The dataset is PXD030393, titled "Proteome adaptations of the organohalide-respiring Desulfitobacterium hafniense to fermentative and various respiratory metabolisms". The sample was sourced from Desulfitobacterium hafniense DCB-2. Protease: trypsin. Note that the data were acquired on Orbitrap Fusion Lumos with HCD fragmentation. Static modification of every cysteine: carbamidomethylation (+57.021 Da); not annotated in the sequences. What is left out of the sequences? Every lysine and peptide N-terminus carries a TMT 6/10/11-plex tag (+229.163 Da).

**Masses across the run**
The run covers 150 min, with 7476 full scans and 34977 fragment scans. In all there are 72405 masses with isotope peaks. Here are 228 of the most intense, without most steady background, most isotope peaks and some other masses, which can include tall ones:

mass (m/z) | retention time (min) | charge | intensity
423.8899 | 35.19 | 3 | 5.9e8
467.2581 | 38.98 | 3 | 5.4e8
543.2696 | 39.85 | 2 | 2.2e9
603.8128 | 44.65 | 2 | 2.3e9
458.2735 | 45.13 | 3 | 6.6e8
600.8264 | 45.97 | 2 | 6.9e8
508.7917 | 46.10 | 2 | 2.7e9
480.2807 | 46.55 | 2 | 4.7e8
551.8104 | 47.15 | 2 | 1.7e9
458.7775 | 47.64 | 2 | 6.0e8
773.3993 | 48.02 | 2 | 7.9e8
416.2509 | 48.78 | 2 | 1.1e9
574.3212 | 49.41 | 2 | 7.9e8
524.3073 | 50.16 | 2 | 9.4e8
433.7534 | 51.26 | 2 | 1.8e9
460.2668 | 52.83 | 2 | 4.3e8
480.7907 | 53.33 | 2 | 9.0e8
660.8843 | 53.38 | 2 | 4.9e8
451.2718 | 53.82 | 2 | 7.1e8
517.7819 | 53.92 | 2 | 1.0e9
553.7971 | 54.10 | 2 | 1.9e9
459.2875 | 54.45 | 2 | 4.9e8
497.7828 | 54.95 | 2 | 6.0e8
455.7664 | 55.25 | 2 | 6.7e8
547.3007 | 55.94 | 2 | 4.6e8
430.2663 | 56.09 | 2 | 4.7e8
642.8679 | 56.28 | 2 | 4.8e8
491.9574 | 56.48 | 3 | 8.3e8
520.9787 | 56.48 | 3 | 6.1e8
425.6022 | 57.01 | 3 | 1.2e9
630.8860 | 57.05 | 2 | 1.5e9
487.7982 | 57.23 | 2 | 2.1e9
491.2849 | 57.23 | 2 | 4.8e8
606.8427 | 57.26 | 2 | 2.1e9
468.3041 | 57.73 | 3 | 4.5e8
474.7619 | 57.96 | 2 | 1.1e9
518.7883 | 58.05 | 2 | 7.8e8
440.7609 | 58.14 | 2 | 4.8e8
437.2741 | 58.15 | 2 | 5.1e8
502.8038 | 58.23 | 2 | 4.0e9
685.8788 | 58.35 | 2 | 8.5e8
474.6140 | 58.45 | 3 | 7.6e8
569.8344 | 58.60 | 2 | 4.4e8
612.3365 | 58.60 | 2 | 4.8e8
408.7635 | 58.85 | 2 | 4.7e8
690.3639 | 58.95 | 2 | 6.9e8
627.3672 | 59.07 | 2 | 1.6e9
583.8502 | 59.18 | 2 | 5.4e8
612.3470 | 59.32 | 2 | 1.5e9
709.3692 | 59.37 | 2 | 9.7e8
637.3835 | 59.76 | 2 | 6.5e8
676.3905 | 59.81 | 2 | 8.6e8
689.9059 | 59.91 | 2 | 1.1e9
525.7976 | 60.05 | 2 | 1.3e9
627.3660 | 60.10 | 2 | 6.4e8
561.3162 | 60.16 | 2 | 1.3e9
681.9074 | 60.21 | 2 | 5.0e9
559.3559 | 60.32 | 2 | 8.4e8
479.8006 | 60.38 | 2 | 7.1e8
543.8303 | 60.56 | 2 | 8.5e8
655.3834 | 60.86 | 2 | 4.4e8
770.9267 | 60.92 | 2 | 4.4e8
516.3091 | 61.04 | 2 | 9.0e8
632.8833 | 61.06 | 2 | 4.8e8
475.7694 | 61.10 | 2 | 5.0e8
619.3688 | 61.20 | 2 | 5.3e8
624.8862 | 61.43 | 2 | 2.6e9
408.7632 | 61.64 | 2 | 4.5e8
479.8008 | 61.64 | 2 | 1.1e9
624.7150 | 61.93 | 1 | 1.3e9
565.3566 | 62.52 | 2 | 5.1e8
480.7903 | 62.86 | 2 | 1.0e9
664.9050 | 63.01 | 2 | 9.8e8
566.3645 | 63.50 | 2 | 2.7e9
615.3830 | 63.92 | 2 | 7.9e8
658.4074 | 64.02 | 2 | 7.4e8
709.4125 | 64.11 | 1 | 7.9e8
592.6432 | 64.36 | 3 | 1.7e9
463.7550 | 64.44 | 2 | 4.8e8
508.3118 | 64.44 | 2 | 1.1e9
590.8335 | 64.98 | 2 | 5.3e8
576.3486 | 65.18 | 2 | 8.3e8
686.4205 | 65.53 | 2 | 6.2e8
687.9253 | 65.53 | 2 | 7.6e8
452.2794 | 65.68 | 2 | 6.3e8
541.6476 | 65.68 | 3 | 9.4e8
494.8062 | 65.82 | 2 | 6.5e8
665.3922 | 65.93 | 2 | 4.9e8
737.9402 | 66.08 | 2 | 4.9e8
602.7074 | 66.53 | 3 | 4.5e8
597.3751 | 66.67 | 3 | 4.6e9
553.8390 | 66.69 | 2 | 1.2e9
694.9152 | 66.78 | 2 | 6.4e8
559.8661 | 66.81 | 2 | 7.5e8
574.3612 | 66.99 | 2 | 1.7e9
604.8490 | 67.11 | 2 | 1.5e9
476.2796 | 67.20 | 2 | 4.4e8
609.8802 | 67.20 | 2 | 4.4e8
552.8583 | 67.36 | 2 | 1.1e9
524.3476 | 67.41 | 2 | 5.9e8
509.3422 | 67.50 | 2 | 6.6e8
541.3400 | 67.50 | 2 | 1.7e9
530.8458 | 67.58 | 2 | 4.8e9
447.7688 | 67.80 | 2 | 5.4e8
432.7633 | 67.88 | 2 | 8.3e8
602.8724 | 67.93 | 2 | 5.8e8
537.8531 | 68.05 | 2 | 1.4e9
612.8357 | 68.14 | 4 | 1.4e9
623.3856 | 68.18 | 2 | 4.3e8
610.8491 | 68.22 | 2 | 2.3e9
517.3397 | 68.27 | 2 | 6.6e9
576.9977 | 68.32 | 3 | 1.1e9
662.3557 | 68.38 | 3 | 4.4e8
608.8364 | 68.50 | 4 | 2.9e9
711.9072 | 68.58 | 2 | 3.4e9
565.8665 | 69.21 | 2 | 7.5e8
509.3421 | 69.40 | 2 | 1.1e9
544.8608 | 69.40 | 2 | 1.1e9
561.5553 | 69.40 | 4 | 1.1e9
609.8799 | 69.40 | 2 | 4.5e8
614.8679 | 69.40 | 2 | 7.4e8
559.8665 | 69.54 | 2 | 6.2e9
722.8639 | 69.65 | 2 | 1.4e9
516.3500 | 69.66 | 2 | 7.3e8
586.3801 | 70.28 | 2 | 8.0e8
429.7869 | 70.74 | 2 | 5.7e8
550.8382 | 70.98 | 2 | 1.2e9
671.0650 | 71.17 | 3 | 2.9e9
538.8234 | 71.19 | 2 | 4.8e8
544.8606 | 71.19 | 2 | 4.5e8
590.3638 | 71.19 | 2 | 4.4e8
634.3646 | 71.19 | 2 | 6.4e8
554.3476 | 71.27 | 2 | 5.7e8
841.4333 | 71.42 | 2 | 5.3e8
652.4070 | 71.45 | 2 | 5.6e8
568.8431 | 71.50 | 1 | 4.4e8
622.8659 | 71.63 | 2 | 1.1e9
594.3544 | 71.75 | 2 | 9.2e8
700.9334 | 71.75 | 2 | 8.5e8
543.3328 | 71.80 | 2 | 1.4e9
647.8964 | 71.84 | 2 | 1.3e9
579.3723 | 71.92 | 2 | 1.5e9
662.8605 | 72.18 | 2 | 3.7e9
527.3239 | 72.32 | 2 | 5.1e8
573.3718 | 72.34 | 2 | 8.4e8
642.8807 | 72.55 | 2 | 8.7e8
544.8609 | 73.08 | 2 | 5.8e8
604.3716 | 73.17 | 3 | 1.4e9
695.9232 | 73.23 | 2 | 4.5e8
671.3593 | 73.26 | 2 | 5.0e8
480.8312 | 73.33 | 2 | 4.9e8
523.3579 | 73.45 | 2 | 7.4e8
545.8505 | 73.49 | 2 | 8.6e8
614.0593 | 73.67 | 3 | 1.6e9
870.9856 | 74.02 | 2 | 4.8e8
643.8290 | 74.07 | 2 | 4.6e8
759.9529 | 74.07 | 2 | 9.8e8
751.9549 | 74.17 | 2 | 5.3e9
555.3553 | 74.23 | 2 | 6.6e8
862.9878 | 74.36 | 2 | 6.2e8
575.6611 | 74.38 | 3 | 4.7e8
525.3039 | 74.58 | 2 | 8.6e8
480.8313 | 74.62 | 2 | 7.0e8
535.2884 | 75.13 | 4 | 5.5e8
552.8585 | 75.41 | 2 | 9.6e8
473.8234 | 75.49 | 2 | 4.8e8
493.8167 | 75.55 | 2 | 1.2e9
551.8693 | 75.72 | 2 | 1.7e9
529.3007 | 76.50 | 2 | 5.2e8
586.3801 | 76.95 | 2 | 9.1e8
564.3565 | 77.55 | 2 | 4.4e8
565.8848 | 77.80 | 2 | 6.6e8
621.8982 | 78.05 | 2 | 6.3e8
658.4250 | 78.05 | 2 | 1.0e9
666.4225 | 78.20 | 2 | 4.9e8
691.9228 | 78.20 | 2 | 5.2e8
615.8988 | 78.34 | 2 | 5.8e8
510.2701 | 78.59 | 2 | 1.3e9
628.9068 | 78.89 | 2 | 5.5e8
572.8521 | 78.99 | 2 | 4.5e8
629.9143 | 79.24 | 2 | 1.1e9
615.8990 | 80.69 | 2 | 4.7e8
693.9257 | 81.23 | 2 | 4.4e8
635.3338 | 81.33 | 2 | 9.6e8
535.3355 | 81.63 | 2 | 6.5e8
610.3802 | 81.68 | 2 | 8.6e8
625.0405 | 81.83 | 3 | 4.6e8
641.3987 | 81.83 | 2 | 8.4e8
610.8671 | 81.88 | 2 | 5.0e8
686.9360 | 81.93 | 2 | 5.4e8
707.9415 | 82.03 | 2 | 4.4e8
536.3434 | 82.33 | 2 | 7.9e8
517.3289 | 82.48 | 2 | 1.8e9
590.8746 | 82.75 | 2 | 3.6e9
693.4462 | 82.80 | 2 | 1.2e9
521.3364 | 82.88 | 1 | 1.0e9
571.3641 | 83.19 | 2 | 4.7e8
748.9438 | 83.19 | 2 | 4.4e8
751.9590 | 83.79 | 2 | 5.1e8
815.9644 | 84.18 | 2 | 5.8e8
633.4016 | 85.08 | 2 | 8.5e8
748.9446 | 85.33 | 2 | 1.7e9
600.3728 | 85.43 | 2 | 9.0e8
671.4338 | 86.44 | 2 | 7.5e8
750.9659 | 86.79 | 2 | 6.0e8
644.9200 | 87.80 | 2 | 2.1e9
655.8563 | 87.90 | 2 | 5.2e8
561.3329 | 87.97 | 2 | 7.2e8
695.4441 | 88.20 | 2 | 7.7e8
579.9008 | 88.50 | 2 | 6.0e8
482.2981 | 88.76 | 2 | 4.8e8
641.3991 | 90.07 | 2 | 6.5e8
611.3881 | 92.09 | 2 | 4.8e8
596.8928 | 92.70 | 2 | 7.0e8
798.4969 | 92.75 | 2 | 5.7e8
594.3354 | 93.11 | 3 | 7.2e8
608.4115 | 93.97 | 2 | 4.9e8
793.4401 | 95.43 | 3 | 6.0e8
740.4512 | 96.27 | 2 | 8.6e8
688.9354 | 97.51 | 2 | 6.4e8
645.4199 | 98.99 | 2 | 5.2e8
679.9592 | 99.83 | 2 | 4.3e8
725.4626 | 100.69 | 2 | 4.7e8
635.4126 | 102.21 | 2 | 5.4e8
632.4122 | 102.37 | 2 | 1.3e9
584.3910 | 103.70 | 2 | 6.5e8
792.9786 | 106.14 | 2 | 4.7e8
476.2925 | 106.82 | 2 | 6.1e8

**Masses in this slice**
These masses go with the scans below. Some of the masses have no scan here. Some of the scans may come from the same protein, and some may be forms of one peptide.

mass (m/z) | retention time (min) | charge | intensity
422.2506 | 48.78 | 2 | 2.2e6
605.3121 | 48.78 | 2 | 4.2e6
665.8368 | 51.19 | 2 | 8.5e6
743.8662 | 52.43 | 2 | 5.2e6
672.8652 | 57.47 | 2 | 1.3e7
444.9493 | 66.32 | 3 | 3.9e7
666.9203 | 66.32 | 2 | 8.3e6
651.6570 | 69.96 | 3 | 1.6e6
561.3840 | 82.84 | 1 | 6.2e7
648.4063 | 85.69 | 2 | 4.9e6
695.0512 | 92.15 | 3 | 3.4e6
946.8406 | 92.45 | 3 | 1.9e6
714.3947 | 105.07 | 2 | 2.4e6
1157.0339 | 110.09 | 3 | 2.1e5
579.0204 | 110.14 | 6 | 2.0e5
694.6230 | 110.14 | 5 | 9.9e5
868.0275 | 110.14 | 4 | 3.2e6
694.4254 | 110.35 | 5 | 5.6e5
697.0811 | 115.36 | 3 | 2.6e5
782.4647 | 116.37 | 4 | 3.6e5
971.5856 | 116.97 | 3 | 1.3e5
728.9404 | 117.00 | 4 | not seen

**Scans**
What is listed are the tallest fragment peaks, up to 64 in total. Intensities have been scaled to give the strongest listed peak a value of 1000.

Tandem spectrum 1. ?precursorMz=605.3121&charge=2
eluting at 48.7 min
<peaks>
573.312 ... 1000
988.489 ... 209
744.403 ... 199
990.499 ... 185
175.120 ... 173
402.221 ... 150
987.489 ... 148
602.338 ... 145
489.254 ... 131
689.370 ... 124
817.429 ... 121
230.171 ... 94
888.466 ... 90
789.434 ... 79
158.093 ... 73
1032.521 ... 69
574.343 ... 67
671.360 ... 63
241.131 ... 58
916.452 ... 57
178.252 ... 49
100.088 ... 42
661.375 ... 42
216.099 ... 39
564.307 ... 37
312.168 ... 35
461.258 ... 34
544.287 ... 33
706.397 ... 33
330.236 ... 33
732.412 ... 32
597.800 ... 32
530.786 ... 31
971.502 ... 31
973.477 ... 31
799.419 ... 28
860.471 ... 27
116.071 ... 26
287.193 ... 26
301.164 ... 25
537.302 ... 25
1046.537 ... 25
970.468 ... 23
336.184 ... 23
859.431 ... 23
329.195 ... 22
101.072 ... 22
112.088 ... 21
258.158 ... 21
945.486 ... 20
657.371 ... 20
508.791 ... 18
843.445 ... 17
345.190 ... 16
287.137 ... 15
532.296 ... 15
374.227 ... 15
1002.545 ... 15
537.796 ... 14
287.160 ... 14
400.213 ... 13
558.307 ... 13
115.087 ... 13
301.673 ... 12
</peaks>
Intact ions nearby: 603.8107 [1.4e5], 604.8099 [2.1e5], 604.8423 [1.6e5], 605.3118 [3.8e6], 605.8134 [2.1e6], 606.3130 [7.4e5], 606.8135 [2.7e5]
Assignment: GDSLSQAM(ox)R
Reliability: 99%
Protein: Type II secretion system protein (Dhaf_3554, B8FQB1)
Peak labels:
175.120 → y1 +R
287.193 → b1 +G
402.221 → b2 +D
489.254 → b3 +S
602.338 → b4 +L
689.370 → b5 +S
817.429 → b6 +Q
888.466 → b7 +A
158.093 → y1-NH3
258.158 → y2-CH4SO
329.195 → y3-CH4SO
544.287 → y5-CH4SO
657.371 → y6-CH4SO
744.403 → y7-CH4SO
859.431 → y8-CH4SO
671.360 → b5-H2O
799.419 → b6-H2O
971.502 → b8-CH4SO
374.227 → a2
461.258 → a3
574.343 → a4
661.375 → a5
789.434 → a6
860.471 → a7
573.312 → precursor-CH4SO++
287.137 → int. SQA
101.072 → immonium Q
112.088 → immonium R-NH3
230.171 → intact tag

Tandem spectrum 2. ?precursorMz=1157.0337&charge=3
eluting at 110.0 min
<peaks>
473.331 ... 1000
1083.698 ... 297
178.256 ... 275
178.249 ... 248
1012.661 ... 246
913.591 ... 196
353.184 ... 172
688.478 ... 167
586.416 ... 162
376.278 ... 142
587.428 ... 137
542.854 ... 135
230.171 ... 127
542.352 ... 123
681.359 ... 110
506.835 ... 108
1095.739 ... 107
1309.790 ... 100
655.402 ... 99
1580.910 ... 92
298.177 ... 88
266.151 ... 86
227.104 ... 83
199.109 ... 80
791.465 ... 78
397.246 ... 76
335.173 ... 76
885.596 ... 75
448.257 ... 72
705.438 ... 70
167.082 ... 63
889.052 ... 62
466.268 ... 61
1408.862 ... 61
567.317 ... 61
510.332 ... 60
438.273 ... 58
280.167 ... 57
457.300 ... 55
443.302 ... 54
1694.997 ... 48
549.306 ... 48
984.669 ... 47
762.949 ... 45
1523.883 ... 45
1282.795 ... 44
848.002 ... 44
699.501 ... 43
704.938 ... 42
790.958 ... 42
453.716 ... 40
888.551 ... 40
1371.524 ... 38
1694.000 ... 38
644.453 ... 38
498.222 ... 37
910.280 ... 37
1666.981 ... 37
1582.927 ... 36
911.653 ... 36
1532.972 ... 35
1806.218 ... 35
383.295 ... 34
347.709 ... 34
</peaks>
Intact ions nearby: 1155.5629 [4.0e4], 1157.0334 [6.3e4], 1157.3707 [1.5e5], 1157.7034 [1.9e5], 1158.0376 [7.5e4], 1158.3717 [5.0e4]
Assignment: KTPGAVAPEVN(deam)GLPPASITNPSLVIIPK
Reliability: 98%
Protein: 4Fe-4S ferredoxin iron-sulfur binding domain protein (Dhaf_3360, B8G2M8)
Peak labels:
376.278 → y1 +K
473.331 → y2 +P
586.416 → y3 +I
699.501 → y4 +I
911.653 → y6 +LV
1095.739 → y8 +PS
888.551 → y15++
587.428 → b1 +K
688.478 → b2 +T
913.591 → b5 +PGA
457.300 → b5++
1012.661 → b6 +V
506.835 → b6++
1083.698 → b7 +A
542.352 → b7++
1309.790 → b9 +PE
655.402 → b9++
1408.862 → b10 +V
704.938 → b10++
1523.883 → b11 +N(deam)
1580.910 → b12 +G
790.958 → b12++
1694.000 → b13 +L
885.596 → a5
984.669 → a6
199.109 → int. TP
227.104 → int. PE
266.151 → int. PPA
280.167 → int. PSL-H2O
298.177 → int. PSL
353.184 → int. PPAS
397.246 → int. PSLV
466.268 → int. PPASI
498.222 → int. PEVN(deam)G
510.332 → int. PSLVI
567.317 → int. PPASIT
230.171 → intact tag
542.854 → b7++ isotope
705.438 → b10++ isotope
791.465 → b12++ isotope
889.052 → y15++ isotope
1694.997 → b13 isotope

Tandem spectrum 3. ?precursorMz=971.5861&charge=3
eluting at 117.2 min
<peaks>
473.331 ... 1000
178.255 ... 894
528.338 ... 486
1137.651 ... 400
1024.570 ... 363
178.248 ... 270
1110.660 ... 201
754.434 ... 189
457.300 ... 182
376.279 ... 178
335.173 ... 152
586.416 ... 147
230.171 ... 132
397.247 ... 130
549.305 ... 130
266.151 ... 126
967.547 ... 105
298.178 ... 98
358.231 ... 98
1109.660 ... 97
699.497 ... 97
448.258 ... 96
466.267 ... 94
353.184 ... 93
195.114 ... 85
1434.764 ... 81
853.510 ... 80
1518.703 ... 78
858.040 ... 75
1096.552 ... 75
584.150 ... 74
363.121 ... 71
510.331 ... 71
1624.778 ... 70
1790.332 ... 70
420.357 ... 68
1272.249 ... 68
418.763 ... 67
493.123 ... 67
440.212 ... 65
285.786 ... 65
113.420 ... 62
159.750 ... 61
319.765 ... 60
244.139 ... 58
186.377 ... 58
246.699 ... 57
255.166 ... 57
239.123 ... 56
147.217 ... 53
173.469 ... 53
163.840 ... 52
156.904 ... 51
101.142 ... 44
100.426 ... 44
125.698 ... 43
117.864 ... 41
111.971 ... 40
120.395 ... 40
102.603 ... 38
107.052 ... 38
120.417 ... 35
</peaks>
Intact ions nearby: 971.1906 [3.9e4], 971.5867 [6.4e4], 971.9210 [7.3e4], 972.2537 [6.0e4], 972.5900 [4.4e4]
Relative to scan 2, this peptide measures about 556.34 Da lighter. The peaks in common include scan 2's y1, y2, y3 and y4. Shifted by that mass: scan 2's b11 to 967.547 (b8 here), b12 to 1024.570 (b9 here), b13 to 1137.651 (b10 here).
Assignment: GAVAPEVNGLPPASITNPSLVIIPK
Reliability: 99%
Protein: 4Fe-4S ferredoxin iron-sulfur binding domain protein (Dhaf_3360, B8G2M8)
Peak labels:
376.279 → y1 +K
473.331 → y2 +P
586.416 → y3 +I
699.497 → y4 +I
358.231 → b2 +GA
457.300 → b3 +V
528.338 → b4 +A
754.434 → b6 +PE
853.510 → b7 +V
967.547 → b8 +N
1024.570 → b9 +G
1137.651 → b10 +L
510.331 → b4-H2O
1109.660 → a10
195.114 → int. PP
266.151 → int. PPA
298.178 → int. PSL
353.184 → int. PPAS
397.247 → int. PSLV
466.267 → int. PPASI
230.171 → intact tag

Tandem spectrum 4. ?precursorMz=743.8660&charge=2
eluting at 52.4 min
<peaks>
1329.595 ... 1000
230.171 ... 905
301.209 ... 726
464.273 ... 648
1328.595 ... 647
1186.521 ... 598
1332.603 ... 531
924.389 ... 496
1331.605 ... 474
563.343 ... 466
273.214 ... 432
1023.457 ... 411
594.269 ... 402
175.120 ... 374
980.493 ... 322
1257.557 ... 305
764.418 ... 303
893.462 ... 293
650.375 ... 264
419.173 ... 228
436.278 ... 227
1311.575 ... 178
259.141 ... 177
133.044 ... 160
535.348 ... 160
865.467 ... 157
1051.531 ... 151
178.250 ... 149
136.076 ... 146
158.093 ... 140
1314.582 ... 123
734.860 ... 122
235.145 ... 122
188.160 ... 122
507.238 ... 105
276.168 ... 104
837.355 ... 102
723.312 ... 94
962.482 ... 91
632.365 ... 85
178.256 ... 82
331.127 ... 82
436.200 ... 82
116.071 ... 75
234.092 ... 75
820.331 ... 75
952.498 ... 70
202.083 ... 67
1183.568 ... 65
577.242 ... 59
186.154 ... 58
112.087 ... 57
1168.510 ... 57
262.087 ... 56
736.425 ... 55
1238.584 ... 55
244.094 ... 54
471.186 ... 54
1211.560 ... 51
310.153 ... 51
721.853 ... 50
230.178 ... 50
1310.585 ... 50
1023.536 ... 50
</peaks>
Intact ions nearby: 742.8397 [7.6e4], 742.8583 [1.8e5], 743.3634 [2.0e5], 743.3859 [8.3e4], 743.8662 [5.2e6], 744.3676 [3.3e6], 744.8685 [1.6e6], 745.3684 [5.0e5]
Assignment: AYVSNESACTR
Reliability: 99%
Protein: 4Fe-4S ferredoxin iron-sulfur binding domain protein (Dhaf_1530, B8FP57)
Peak labels:
175.120 → y1 +R
276.168 → y2 +T
436.200 → y3 +C
507.238 → y4 +A
594.269 → y5 +S
723.312 → y6 +E
837.355 → y7 +N
924.389 → y8 +S
1023.457 → y9 +V
1186.521 → y10 +Y
301.209 → b1 +A
464.273 → b2 +Y
563.343 → b3 +V
650.375 → b4 +S
764.418 → b5 +N
893.462 → b6 +E
980.493 → b7 +S
1051.531 → b8 +A
1211.560 → b9 +C
158.093 → y1-NH3
259.141 → y2-NH3
577.242 → y5-NH3
820.331 → y7-NH3
1168.510 → y10-H2O
632.365 → b4-H2O
962.482 → b7-H2O
273.214 → a1
436.278 → a2
535.348 → a3
736.425 → a5
865.467 → a6
952.498 → a7
1023.536 → a8
1183.568 → a9
734.860 → precursor-H2O++
202.083 → int. SN
234.092 → int. CT-CO
244.094 → int. NE
262.087 → int. CT
331.127 → int. SNE
112.087 → immonium R-NH3
133.044 → immonium C(cam)
136.076 → immonium Y
230.171 → intact tag

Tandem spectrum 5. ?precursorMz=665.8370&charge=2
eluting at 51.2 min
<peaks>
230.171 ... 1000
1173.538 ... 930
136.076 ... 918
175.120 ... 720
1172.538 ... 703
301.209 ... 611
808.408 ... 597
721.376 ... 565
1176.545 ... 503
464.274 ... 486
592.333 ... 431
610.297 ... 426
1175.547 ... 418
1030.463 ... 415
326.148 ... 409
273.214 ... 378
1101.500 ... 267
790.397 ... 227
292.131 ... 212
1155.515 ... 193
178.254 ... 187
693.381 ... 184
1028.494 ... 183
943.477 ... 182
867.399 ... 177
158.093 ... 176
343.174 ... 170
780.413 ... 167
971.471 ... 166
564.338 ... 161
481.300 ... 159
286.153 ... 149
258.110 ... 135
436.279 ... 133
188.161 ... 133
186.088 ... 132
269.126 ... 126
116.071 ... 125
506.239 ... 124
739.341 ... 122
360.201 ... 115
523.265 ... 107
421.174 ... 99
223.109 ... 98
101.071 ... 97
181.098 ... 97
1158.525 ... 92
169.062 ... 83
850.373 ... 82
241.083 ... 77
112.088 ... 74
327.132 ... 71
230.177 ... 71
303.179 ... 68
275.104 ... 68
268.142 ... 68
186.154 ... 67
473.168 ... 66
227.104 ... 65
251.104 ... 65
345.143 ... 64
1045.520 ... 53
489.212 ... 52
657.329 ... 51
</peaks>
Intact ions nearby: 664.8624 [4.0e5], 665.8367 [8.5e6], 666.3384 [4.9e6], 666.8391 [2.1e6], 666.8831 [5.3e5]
Assignment: AYQESYGQR
Reliability: 99%
Protein: Class II aldolase/adducin family protein (Dhaf_3764, B8FRM0)
Peak labels:
175.120 → y1 +R
303.179 → y2 +Q
360.201 → y3 +G
523.265 → y4 +Y
610.297 → y5 +S
739.341 → y6 +E
867.399 → y7 +Q
1030.463 → y8 +Y
301.209 → b1 +A
464.274 → b2 +Y
592.333 → b3 +Q
721.376 → b4 +E
808.408 → b5 +S
971.471 → b6 +Y
1028.494 → b7 +G
158.093 → y1-NH3
286.153 → y2-NH3
343.174 → y3-NH3
506.239 → y4-NH3
850.373 → y7-NH3
790.397 → b5-H2O
273.214 → a1
436.279 → a2
564.338 → a3
693.381 → a4
780.413 → a5
943.477 → a6
657.329 → precursor-NH3++
186.088 → int. GQ
223.109 → int. SY-CO
251.104 → int. SY
258.110 → int. QE
292.131 → int. YQ
327.132 → int. QES-H2O
345.143 → int. QES
421.174 → int. YQE
101.071 → immonium Q
112.088 → immonium R-NH3
136.076 → immonium Y
230.171 → intact tag

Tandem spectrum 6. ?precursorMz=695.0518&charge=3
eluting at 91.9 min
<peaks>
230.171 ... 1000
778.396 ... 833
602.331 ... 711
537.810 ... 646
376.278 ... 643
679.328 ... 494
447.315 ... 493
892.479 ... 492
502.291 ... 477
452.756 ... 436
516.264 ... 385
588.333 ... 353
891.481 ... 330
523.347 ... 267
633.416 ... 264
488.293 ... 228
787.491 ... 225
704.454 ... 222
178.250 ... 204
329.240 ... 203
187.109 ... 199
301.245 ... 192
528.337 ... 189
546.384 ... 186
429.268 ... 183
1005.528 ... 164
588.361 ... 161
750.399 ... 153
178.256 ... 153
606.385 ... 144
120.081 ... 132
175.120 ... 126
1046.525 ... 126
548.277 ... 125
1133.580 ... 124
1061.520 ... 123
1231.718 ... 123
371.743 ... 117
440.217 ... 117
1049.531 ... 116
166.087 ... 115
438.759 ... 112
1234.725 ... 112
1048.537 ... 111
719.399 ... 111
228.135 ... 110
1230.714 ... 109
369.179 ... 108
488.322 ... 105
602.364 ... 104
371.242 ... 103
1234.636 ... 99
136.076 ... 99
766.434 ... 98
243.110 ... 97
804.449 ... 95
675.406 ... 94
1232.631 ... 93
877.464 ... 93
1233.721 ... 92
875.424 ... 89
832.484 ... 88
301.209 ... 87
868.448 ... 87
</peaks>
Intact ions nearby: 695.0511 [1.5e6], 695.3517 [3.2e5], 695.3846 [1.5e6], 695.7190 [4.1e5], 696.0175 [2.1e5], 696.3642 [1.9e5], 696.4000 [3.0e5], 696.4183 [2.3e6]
Assignment: NGDYVLNQVM(ox)ASVAK
Reliability: 99%
Protein: Citrate lyase alpha chain (Dhaf_4206, B8FTX1)
Peak labels:
376.278 → y1 +K
447.315 → y2 +A
546.384 → y3 +V
633.416 → y4 +S
704.454 → y5 +A
516.264 → b3 +NGD
679.328 → b4 +Y
778.396 → b5 +V
891.481 → b6 +L
1005.528 → b7 +N
1133.580 → b8 +Q
787.491 → y6-CH4SO
750.399 → a5
136.076 → immonium Y
230.171 → intact tag

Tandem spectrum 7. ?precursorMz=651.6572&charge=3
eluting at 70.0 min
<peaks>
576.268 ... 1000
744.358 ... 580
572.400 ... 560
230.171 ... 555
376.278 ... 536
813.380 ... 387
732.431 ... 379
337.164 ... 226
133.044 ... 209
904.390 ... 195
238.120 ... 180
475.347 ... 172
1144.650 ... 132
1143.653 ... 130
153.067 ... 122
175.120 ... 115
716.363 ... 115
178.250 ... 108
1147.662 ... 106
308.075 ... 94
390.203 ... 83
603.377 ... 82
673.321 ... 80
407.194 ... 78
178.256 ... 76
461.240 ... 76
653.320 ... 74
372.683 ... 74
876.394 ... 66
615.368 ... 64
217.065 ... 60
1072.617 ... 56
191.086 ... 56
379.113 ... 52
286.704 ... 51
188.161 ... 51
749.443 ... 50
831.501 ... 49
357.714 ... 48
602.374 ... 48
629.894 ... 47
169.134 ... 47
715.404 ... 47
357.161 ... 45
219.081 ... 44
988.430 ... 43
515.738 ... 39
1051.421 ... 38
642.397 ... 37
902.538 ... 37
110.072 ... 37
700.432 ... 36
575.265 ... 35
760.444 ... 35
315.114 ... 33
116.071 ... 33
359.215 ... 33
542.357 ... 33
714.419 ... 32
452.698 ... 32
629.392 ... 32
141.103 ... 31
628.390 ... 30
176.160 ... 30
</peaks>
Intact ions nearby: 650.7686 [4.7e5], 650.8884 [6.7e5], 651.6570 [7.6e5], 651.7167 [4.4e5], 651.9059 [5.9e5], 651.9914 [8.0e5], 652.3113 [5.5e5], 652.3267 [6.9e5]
Assignment: CADPACM(ox)AVCPVK
Reliability: 99%
Protein: 4Fe-4S ferredoxin iron-sulfur binding domain protein (Dhaf_3360, B8G2M8)
Peak labels:
376.278 → y1 +K
475.347 → y2 +V
572.400 → y3 +P
286.704 → y3++
732.431 → y4 +C
831.501 → y5 +V
902.538 → y6 +A
390.203 → b1 +C
461.240 → b2 +A
576.268 → b3 +D
673.321 → b4 +P
744.358 → b5 +A
904.390 → b6 +C
1051.421 → b7 +M(ox)
714.419 → y4-H2O
715.404 → y4-NH3
716.363 → a5
876.394 → a6
191.086 → int. M(ox)A-CO
219.081 → int. M(ox)A
308.075 → int. CM(ox)
357.161 → int. VCP
379.113 → int. ACM(ox)
133.044 → immonium C(cam)
230.171 → intact tag

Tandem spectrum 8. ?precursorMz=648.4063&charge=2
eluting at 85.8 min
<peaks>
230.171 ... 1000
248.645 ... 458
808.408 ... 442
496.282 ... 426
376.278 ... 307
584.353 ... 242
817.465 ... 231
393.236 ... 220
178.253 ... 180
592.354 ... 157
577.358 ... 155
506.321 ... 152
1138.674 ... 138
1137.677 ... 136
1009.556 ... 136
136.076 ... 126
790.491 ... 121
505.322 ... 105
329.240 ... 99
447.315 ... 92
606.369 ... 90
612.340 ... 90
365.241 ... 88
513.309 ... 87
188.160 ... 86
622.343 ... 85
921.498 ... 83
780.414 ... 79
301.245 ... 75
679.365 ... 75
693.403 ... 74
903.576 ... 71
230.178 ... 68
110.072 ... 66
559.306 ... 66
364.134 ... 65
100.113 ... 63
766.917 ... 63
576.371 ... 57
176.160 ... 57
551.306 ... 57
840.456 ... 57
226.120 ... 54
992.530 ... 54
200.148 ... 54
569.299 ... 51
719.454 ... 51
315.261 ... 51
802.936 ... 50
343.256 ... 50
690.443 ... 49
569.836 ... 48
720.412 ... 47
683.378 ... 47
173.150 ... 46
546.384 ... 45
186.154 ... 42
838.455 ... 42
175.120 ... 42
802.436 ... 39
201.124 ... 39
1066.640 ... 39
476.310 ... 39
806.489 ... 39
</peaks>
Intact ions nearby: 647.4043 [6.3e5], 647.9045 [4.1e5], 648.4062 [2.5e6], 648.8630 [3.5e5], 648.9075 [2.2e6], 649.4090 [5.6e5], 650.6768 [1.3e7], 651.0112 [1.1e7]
Assignment: YLALTEK
Reliability: 99%
Protein: Prevent-host-death family protein (Dhaf_1929, B8FR54)
Peak labels:
376.278 → y1 +K
505.322 → y2 +E
606.369 → y3 +T
719.454 → y4 +L
790.491 → y5 +A
903.576 → y6 +L
393.236 → b1 +Y
506.321 → b2 +L
577.358 → b3 +A
690.443 → b4 +L
365.241 → a1
136.076 → immonium Y
230.171 → intact tag

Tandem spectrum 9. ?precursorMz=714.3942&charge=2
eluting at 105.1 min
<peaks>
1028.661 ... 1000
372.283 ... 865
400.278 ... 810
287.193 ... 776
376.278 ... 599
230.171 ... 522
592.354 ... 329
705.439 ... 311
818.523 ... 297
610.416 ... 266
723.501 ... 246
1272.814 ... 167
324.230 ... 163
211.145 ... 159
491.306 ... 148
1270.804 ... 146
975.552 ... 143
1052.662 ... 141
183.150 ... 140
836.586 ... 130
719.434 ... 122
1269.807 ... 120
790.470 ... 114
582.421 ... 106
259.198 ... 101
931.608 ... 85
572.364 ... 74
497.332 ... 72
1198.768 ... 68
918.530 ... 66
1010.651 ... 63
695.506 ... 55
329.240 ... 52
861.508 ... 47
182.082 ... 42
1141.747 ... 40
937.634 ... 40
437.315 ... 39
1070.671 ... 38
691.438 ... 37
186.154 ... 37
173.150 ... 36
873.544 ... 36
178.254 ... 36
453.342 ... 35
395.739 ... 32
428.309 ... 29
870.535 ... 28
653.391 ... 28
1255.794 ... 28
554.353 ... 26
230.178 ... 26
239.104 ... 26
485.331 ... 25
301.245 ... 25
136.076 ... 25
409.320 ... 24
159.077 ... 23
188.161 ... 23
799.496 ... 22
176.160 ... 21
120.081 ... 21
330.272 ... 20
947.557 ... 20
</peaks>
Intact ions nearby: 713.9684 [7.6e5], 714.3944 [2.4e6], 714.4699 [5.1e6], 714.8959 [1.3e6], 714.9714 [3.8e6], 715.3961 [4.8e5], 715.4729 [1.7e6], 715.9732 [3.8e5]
Assignment: VVGSFAAGGITGY
Reliability: 90%
Protein: Citrate lyase alpha chain (Dhaf_4206, B8FTX1)
Peak labels:
182.082 → y1 +Y
239.104 → y2 +G
329.240 → b1 +V
428.309 → b2 +V
485.331 → b3 +G
572.364 → b4 +S
719.434 → b5 +F
790.470 → b6 +A
861.508 → b7 +A
918.530 → b8 +G
975.552 → b9 +G
554.353 → b4-H2O
301.245 → a1
691.438 → a5
947.557 → a9
120.081 → immonium F
136.076 → immonium Y
230.171 → intact tag

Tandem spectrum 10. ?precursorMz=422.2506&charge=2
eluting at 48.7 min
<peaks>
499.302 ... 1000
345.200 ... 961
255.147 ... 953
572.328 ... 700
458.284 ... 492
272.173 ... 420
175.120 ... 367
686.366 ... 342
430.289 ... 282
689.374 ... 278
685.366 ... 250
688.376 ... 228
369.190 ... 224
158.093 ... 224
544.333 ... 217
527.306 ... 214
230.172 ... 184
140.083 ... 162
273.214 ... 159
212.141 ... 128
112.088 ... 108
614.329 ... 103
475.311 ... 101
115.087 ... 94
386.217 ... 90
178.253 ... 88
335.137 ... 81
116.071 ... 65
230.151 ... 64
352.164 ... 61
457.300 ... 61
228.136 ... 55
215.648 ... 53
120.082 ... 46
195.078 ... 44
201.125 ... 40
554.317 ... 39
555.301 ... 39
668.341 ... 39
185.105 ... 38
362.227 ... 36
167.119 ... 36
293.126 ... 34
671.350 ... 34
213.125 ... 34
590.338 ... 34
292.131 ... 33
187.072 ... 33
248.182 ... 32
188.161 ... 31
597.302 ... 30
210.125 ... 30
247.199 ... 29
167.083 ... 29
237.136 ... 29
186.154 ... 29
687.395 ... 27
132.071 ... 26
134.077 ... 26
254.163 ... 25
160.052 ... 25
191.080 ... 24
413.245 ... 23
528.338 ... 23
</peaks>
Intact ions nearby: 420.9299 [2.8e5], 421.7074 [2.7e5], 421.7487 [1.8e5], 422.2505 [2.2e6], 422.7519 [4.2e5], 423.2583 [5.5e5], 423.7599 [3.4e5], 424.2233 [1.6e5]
Assignment: no confident match

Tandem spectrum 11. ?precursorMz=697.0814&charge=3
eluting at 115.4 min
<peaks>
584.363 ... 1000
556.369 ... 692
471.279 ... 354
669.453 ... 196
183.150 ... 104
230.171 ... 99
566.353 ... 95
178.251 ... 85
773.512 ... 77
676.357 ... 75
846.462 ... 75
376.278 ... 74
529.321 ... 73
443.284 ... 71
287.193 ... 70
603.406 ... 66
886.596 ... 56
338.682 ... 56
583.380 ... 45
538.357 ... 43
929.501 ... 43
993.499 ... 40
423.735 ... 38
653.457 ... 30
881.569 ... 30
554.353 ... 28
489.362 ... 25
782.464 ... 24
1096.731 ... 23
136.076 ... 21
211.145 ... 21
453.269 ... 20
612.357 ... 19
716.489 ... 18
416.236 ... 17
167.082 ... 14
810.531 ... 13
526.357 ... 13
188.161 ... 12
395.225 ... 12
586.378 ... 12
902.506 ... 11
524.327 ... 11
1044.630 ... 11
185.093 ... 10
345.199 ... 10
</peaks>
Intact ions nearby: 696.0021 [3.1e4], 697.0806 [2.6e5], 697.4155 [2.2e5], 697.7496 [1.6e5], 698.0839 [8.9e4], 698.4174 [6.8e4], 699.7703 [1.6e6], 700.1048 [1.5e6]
Assignment: DALM(ox)LGM(ox)PILGINIK
Reliability: 99%
Protein: Type II secretion system protein (Dhaf_3554, B8FQB1)
Peak labels:
376.278 → y1 +K
489.362 → y2 +I
603.406 → y3 +N
716.489 → y4 +I
773.512 → y5 +G
886.596 → y6 +L
1096.731 → y8 +PI
345.199 → b1 +D
416.236 → b2 +A
529.321 → b3 +L
676.357 → b4 +M(ox)
846.462 → b6 +LG
993.499 → b7 +M(ox)
586.378 → y3-NH3
612.357 → b4-CH4SO
782.464 → b6-CH4SO
929.501 → b7-CH4SO
230.171 → intact tag

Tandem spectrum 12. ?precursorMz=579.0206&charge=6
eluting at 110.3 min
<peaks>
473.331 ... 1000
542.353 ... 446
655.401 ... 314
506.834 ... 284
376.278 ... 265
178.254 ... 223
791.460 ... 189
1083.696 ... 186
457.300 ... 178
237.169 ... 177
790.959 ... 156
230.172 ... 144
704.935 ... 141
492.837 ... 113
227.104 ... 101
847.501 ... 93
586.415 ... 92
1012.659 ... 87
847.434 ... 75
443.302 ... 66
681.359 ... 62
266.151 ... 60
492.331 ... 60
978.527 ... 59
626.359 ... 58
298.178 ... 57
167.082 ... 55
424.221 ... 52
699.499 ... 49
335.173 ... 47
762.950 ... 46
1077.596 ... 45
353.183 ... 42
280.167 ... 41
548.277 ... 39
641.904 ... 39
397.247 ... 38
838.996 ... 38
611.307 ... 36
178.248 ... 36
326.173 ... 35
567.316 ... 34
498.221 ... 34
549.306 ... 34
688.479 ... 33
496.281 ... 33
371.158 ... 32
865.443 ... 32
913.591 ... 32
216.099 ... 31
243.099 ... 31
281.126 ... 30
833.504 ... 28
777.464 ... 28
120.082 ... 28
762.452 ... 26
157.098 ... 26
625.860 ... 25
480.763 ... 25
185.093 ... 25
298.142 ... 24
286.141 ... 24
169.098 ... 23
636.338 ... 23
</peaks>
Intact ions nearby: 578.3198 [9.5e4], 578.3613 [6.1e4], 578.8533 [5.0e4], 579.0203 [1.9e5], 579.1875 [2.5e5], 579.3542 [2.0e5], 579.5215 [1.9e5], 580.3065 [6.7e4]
Same neutral mass as scan 2, at another charge and at about the same time. Shared peaks include scan 2's b7++, b9++, b10++, b12++, y1, y2, y3 and y4.
Assignment: KTPGAVAPEVN(deam)GLPPASITNPSLVIIPK
Reliability: 90%
Protein: 4Fe-4S ferredoxin iron-sulfur binding domain protein (Dhaf_3360, B8G2M8)
Peak labels:
376.278 → y1 +K
473.331 → y2 +P
237.169 → y2++
586.415 → y3 +I
699.499 → y4 +I
688.479 → b2 +KT
913.591 → b5 +PGA
457.300 → b5++
1012.659 → b6 +V
506.834 → b6++
1083.696 → b7 +A
542.353 → b7++
655.401 → b9++ +PE
704.935 → b10++ +V
762.452 → b11++ +N(deam)
790.959 → b12++ +G
847.501 → b13++ +L
838.996 → b13-NH3++
157.098 → int. PS-CO
167.082 → int. PS-H2O
169.098 → int. AP
185.093 → int. PS
216.099 → int. TN
227.104 → int. PE
266.151 → int. PPA
280.167 → int. PSL-H2O
286.141 → int. N(deam)GL
298.142 → int. APE
298.178 → int. PSL
326.173 → int. PEV
353.183 → int. PPAS
397.247 → int. PSLV
498.221 → int. PEVN(deam)G
567.316 → int. PPASIT
611.307 → int. PEVN(deam)GL
230.172 → intact tag
762.950 → b11++ isotope
791.460 → b12++ isotope

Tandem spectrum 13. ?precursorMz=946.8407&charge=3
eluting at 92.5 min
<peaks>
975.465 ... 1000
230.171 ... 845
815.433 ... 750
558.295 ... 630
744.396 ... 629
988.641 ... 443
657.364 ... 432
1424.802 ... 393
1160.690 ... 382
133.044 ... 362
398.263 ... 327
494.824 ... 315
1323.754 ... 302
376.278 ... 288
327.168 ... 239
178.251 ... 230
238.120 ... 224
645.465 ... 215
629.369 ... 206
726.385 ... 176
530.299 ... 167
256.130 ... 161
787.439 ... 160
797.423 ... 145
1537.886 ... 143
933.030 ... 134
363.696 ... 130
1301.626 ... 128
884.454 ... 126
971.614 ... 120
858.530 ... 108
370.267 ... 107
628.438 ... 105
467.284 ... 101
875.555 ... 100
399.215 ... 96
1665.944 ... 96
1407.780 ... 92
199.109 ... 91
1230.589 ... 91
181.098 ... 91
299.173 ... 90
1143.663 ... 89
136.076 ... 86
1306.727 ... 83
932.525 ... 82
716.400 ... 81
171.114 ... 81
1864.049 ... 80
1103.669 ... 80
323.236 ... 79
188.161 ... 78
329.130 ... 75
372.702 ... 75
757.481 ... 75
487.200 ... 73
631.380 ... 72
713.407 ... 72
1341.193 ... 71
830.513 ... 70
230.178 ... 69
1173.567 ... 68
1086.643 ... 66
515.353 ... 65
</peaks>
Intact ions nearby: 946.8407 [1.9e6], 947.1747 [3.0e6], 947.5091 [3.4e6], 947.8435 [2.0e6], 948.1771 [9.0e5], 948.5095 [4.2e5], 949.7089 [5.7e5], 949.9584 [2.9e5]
Assignment: PACVSACPTGALTYGDITELRK
Reliability: 99%
Protein: 4Fe-4S ferredoxin iron-sulfur binding domain protein (Dhaf_3360, B8G2M8)
Peak labels:
376.278 → y1 +K
645.465 → y3 +LR
323.236 → y3++
875.555 → y5 +TE
988.641 → y6 +I
494.824 → y6++
1103.669 → y7 +D
1160.690 → y8 +G
1323.754 → y9 +Y
1424.802 → y10 +T
1537.886 → y11 +L
1665.944 → y13 +GA
1864.049 → y15 +PT
932.525 → y15++
398.263 → b2 +PA
558.295 → b3 +C
657.364 → b4 +V
744.396 → b5 +S
815.433 → b6 +A
975.465 → b7 +C
1173.567 → b9 +PT
1230.589 → b10 +G
1301.626 → b11 +A
515.353 → y2-NH3
628.438 → y3-NH3
757.481 → y4-NH3
858.530 → y5-NH3
971.614 → y6-NH3
1086.643 → y7-NH3
1143.663 → y8-NH3
1306.727 → y9-NH3
1407.780 → y10-NH3
726.385 → b5-H2O
797.423 → b6-H2O
370.267 → a2
530.299 → a3
629.369 → a4
716.400 → a5
787.439 → a6
171.114 → int. PT-CO
181.098 → int. PT-H2O
199.109 → int. PT
238.120 → int. PTG-H2O
256.130 → int. PTG
327.168 → int. PTGA
329.130 → int. ACP
133.044 → immonium C(cam)
136.076 → immonium Y
230.171 → intact tag
933.030 → y15++ isotope

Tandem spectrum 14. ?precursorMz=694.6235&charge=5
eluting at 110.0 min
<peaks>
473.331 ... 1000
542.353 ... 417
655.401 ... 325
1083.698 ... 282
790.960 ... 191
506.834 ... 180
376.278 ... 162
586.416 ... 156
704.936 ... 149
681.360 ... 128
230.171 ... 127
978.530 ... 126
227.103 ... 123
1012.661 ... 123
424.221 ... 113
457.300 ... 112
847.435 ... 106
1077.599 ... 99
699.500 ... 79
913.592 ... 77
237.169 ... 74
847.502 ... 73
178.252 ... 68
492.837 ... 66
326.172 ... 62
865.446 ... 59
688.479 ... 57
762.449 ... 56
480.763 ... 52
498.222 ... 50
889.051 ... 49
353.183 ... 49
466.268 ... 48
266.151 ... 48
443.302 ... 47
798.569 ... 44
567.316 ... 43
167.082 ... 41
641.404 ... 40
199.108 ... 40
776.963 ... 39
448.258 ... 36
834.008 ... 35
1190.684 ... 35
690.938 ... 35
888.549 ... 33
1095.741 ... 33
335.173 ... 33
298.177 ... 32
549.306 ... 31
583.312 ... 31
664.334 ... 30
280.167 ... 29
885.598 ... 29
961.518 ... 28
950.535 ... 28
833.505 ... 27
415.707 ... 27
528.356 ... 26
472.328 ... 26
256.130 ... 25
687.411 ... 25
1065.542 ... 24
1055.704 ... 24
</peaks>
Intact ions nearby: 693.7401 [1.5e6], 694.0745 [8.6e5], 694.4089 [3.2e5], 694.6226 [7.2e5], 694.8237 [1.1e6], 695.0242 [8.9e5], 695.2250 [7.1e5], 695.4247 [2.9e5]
Same neutral mass as scan 12, in a different charge state and at about the same time. The peaks in common include that scan's b11++, b12++, b13++, y1, y2, y2++, y3 and y4.
Assignment: KTPGAVAPEVN(deam)GLPPASITNPSLVIIPK
Reliability: 98%
Protein: 4Fe-4S ferredoxin iron-sulfur binding domain protein (Dhaf_3360, B8G2M8)
Peak labels:
376.278 → y1 +K
473.331 → y2 +P
237.169 → y2++
586.416 → y3 +I
699.500 → y4 +I
798.569 → y5 +V
1095.741 → y8 +PSL
888.549 → y15++
688.479 → b2 +KT
913.592 → b5 +PGA
457.300 → b5++
1012.661 → b6 +V
506.834 → b6++
1083.698 → b7 +A
542.353 → b7++
655.401 → b9++ +PE
704.936 → b10++ +V
762.449 → b11++ +N(deam)
790.960 → b12++ +G
847.502 → b13++ +L
885.598 → a5
1055.704 → a7
199.108 → int. TP
227.103 → int. PE
256.130 → int. TPG
266.151 → int. PPA
280.167 → int. PSL-H2O
298.177 → int. PSL
326.172 → int. PEV
353.183 → int. PPAS
466.268 → int. PPASI
498.222 → int. PEVN(deam)G
567.316 → int. PPASIT
230.171 → intact tag
889.051 → y15++ isotope

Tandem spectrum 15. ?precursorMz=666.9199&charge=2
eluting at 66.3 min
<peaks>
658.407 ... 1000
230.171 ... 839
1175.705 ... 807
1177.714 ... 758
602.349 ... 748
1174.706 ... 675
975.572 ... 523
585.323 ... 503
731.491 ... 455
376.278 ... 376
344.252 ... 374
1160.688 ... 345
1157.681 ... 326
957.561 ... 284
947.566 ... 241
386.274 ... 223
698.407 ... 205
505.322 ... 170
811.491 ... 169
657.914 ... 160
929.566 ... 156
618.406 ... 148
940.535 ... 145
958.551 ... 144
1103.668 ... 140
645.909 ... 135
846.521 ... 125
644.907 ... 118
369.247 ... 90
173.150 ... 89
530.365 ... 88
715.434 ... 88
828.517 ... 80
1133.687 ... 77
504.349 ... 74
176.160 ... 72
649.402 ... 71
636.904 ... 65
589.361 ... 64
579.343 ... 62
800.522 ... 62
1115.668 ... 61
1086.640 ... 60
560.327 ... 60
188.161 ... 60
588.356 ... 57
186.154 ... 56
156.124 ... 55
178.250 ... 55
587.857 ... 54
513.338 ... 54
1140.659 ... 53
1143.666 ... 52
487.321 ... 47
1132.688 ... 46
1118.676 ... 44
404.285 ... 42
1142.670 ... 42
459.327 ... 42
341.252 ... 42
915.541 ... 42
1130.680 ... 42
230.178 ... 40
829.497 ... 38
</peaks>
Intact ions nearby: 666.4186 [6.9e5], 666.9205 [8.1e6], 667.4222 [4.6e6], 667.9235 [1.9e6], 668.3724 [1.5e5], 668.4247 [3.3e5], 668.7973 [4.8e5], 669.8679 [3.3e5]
Assignment: RTDLLEK
Reliability: 99%
Protein: Citrate lyase alpha chain (Dhaf_4206, B8FTX1)
Peak labels:
376.278 → y1 +K
505.322 → y2 +E
618.406 → y3 +L
731.491 → y4 +L
846.521 → y5 +D
947.566 → y6 +T
386.274 → b1 +R
487.321 → b2 +T
602.349 → b3 +D
715.434 → b4 +L
828.517 → b5 +L
957.561 → b6 +E
829.497 → y5-NH3
585.323 → b3-NH3
698.407 → b4-NH3
811.491 → b5-NH3
940.535 → b6-NH3
459.327 → a2
800.522 → a5
929.566 → a6
657.914 → precursor-H2O++
658.407 → precursor-NH3++
230.171 → intact tag

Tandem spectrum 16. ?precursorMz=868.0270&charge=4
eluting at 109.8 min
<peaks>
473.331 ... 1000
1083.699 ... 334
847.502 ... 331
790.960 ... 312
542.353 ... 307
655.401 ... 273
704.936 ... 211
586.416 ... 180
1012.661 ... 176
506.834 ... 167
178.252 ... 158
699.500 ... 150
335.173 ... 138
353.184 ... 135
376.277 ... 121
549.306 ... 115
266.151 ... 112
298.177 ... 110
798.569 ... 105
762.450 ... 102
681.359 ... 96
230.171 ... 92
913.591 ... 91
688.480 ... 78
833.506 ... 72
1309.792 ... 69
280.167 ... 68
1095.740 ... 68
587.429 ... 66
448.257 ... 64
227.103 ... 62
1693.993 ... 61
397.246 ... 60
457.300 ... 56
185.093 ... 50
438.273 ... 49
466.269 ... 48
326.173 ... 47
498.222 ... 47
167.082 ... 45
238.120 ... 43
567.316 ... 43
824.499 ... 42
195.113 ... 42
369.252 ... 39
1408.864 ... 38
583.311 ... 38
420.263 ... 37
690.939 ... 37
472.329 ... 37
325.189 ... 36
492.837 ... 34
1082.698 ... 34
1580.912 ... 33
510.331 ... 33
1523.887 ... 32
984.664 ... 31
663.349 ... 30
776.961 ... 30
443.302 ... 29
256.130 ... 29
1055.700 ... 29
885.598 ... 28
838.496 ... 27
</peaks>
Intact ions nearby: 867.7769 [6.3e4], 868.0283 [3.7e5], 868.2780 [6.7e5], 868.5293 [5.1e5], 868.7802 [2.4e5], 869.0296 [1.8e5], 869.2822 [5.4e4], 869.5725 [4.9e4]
The same neutral mass as scan 2, at another charge and at about the same time. The peaks in common include that scan's b12, b12++, b13, y1, y2, y3, y4 and y8.
Assignment: KTPGAVAPEVN(deam)GLPPASITNPSLVIIPK
Reliability: 99%
Protein: 4Fe-4S ferredoxin iron-sulfur binding domain protein (Dhaf_3360, B8G2M8)
Peak labels:
376.277 → y1 +K
473.331 → y2 +P
586.416 → y3 +I
699.500 → y4 +I
798.569 → y5 +V
1095.740 → y8 +PSL
587.429 → b1 +K
688.480 → b2 +T
913.591 → b5 +PGA
457.300 → b5++
1012.661 → b6 +V
506.834 → b6++
1083.699 → b7 +A
542.353 → b7++
1309.792 → b9 +PE
655.401 → b9++
1408.864 → b10 +V
704.936 → b10++
1523.887 → b11 +N(deam)
762.450 → b11++
1580.912 → b12 +G
790.960 → b12++
1693.993 → b13 +L
847.502 → b13++
838.496 → b13-H2O++
885.598 → a5
984.664 → a6
1055.700 → a7
167.082 → int. PS-H2O
185.093 → int. PS
195.113 → int. PP
227.103 → int. PE
238.120 → int. TPG-H2O
256.130 → int. TPG
266.151 → int. PPA
280.167 → int. PSL-H2O
298.177 → int. PSL
325.189 → int. PGAV
326.173 → int. PEV
353.184 → int. PPAS
397.246 → int. PSLV
466.269 → int. PPASI
498.222 → int. PEVN(deam)G
510.331 → int. PSLVI
567.316 → int. PPASIT
230.171 → intact tag

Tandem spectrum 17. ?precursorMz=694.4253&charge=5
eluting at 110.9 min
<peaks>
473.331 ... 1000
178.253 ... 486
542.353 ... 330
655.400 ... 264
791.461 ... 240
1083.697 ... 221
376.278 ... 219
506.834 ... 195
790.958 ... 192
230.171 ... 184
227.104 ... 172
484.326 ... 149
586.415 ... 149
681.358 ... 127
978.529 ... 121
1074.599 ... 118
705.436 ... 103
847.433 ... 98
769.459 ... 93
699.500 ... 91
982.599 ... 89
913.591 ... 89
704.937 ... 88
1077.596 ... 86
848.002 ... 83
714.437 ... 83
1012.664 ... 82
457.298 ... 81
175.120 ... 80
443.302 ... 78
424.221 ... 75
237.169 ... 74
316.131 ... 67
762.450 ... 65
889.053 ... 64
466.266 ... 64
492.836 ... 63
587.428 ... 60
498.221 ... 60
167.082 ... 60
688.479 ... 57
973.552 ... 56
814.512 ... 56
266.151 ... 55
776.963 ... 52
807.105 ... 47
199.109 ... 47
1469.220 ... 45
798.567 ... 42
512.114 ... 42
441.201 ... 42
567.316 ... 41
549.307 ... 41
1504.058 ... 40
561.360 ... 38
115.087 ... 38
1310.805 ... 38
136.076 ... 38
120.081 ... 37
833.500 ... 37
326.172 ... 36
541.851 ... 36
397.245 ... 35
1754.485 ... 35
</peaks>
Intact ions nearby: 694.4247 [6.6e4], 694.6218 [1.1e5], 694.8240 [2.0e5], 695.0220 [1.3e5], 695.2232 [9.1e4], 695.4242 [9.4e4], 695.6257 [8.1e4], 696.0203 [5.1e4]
Against scan 16, the neutral mass is about 0.99 Da lighter. The peaks in common include scan 16's b7++, b9++, b10++, y1, y2, y3, y4 and y5.
Assignment: KTPGAVAPEVNGLPPASITNPSLVIIPK
Reliability: 90%
Protein: 4Fe-4S ferredoxin iron-sulfur binding domain protein (Dhaf_3360, B8G2M8)
Peak labels:
376.278 → y1 +K
473.331 → y2 +P
237.169 → y2++
586.415 → y3 +I
699.500 → y4 +I
798.567 → y5 +V
587.428 → b1 +K
688.479 → b2 +T
913.591 → b5 +PGA
457.298 → b5++
1012.664 → b6 +V
506.834 → b6++
1083.697 → b7 +A
542.353 → b7++
655.400 → b9++ +PE
704.937 → b10++ +V
199.109 → int. TP
227.104 → int. PE
266.151 → int. PPA
326.172 → int. PEV
397.245 → int. PSLV
466.266 → int. PPASI
567.316 → int. PPASIT
230.171 → intact tag
705.436 → b10++ isotope

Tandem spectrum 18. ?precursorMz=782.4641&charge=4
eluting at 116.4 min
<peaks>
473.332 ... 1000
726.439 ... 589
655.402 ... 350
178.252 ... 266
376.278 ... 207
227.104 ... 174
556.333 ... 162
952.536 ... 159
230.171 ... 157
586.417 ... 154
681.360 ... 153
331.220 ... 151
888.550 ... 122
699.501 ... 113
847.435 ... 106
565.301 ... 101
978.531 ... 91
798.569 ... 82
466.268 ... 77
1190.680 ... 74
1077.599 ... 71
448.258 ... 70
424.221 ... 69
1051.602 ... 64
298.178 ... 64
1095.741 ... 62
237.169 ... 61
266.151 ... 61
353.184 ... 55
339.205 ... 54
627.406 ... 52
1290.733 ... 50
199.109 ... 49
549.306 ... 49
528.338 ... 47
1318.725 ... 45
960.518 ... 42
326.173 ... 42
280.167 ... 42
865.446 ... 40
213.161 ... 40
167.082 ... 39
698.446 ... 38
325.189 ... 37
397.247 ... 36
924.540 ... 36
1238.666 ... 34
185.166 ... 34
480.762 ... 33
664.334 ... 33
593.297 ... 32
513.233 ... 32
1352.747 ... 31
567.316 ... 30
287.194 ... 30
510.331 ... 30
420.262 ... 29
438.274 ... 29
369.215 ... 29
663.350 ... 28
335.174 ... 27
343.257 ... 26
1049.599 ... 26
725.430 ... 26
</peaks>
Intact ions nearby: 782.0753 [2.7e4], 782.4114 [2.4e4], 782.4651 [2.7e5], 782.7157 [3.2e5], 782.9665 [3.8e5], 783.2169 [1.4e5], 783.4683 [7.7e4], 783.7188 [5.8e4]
Assignment: unknown

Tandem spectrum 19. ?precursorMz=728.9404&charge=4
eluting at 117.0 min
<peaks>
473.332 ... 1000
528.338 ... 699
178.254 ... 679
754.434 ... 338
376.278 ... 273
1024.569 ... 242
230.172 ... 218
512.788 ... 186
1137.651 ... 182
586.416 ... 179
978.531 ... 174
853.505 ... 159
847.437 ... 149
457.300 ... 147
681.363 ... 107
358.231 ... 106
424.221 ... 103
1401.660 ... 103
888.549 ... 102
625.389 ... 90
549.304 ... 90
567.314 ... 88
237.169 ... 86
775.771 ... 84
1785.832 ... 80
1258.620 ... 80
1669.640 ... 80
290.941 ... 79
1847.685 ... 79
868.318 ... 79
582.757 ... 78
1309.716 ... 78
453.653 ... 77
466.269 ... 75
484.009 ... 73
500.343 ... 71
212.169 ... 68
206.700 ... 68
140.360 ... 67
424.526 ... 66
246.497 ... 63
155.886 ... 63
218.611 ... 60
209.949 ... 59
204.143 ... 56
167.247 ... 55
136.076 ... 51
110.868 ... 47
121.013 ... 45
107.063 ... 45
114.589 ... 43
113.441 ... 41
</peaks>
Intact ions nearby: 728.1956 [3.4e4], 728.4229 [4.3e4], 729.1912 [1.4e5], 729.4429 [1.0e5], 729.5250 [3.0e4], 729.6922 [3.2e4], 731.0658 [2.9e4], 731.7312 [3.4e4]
The same neutral mass as scan 3, in a different charge state and at about the same time. Recurring here: scan 3's b4, b6, b7, b9, b10, y1, y2 and y3.
Assignment: GAVAPEVNGLPPASITNPSLVIIPK
Reliability: 90%
Protein: 4Fe-4S ferredoxin iron-sulfur binding domain protein (Dhaf_3360, B8G2M8)
Peak labels:
376.278 → y1 +K
473.332 → y2 +P
237.169 → y2++
586.416 → y3 +I
888.549 → y15++
358.231 → b2 +GA
457.300 → b3 +V
528.338 → b4 +A
625.389 → b5 +P
754.434 → b6 +E
853.505 → b7 +V
1024.569 → b9 +NG
1137.651 → b10 +L
500.343 → a4
466.269 → int. PPASI
567.314 → int. PPASIT
230.172 → intact tag

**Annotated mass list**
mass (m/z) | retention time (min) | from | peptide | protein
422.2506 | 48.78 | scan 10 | unknown | -
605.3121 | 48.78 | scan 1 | GDSLSQAM(ox)R | Type II secretion system protein (B8FQB1)
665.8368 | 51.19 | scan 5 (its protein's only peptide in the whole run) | AYQESYGQR | Class II aldolase/adducin family protein (B8FRM0) (rests on one peptide)
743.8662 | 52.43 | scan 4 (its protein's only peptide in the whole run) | AYVSNESACTR | 4Fe-4S ferredoxin iron-sulfur binding domain protein (B8FP57) (rests on one peptide)
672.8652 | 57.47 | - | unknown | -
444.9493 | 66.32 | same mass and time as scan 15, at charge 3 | RTDLLEK | Citrate lyase alpha chain (B8FTX1)
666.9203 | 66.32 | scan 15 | RTDLLEK | Citrate lyase alpha chain (B8FTX1)
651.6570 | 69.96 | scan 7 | CADPACM(ox)AVCPVK | 4Fe-4S ferredoxin iron-sulfur binding domain protein (B8G2M8)
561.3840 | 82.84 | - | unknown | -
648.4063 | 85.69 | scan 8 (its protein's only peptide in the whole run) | YLALTEK | Prevent-host-death family protein (B8FR54) (rests on one peptide)
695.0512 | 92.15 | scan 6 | NGDYVLNQVM(ox)ASVAK | Citrate lyase alpha chain (B8FTX1)
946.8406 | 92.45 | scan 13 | PACVSACPTGALTYGDITELRK | 4Fe-4S ferredoxin iron-sulfur binding domain protein (B8G2M8)
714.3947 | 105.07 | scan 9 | VVGSFAAGGITGY | Citrate lyase alpha chain (B8FTX1)
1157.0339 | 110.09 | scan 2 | KTPGAVAPEVN(deam)GLPPASITNPSLVIIPK | 4Fe-4S ferredoxin iron-sulfur binding domain protein (B8G2M8)
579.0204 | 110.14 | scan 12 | KTPGAVAPEVN(deam)GLPPASITNPSLVIIPK | 4Fe-4S ferredoxin iron-sulfur binding domain protein (B8G2M8)
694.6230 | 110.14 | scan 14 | KTPGAVAPEVN(deam)GLPPASITNPSLVIIPK | 4Fe-4S ferredoxin iron-sulfur binding domain protein (B8G2M8)
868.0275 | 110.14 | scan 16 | KTPGAVAPEVN(deam)GLPPASITNPSLVIIPK | 4Fe-4S ferredoxin iron-sulfur binding domain protein (B8G2M8)
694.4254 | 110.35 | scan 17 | KTPGAVAPEVNGLPPASITNPSLVIIPK | 4Fe-4S ferredoxin iron-sulfur binding domain protein (B8G2M8)
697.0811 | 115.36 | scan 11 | DALM(ox)LGM(ox)PILGINIK | Type II secretion system protein (B8FQB1)
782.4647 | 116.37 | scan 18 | unknown | -
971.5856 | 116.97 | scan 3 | GAVAPEVNGLPPASITNPSLVIIPK | 4Fe-4S ferredoxin iron-sulfur binding domain protein (B8G2M8)
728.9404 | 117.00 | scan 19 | GAVAPEVNGLPPASITNPSLVIIPK | 4Fe-4S ferredoxin iron-sulfur binding domain protein (B8G2M8)

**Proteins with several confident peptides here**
- Scans 1 and 11: 2 peptides of Type II secretion system protein (Dhaf_3554, B8FQB1). These scans cover residues 111-119 and 249-263 of its 401 residues.
- Scans 2, 3, 7, 12, 13, 14, 16, 17 and 19: 4 peptides of 4Fe-4S ferredoxin iron-sulfur binding domain protein (Dhaf_3360, B8G2M8). These scans cover residues 104-116 and 175-223 of its 224 residues.
- Scans 6, 9 and 15: 3 peptides of Citrate lyase alpha chain (Dhaf_4206, B8FTX1). These scans cover residues 80-94, 306-318 and 458-464 of its 518 residues.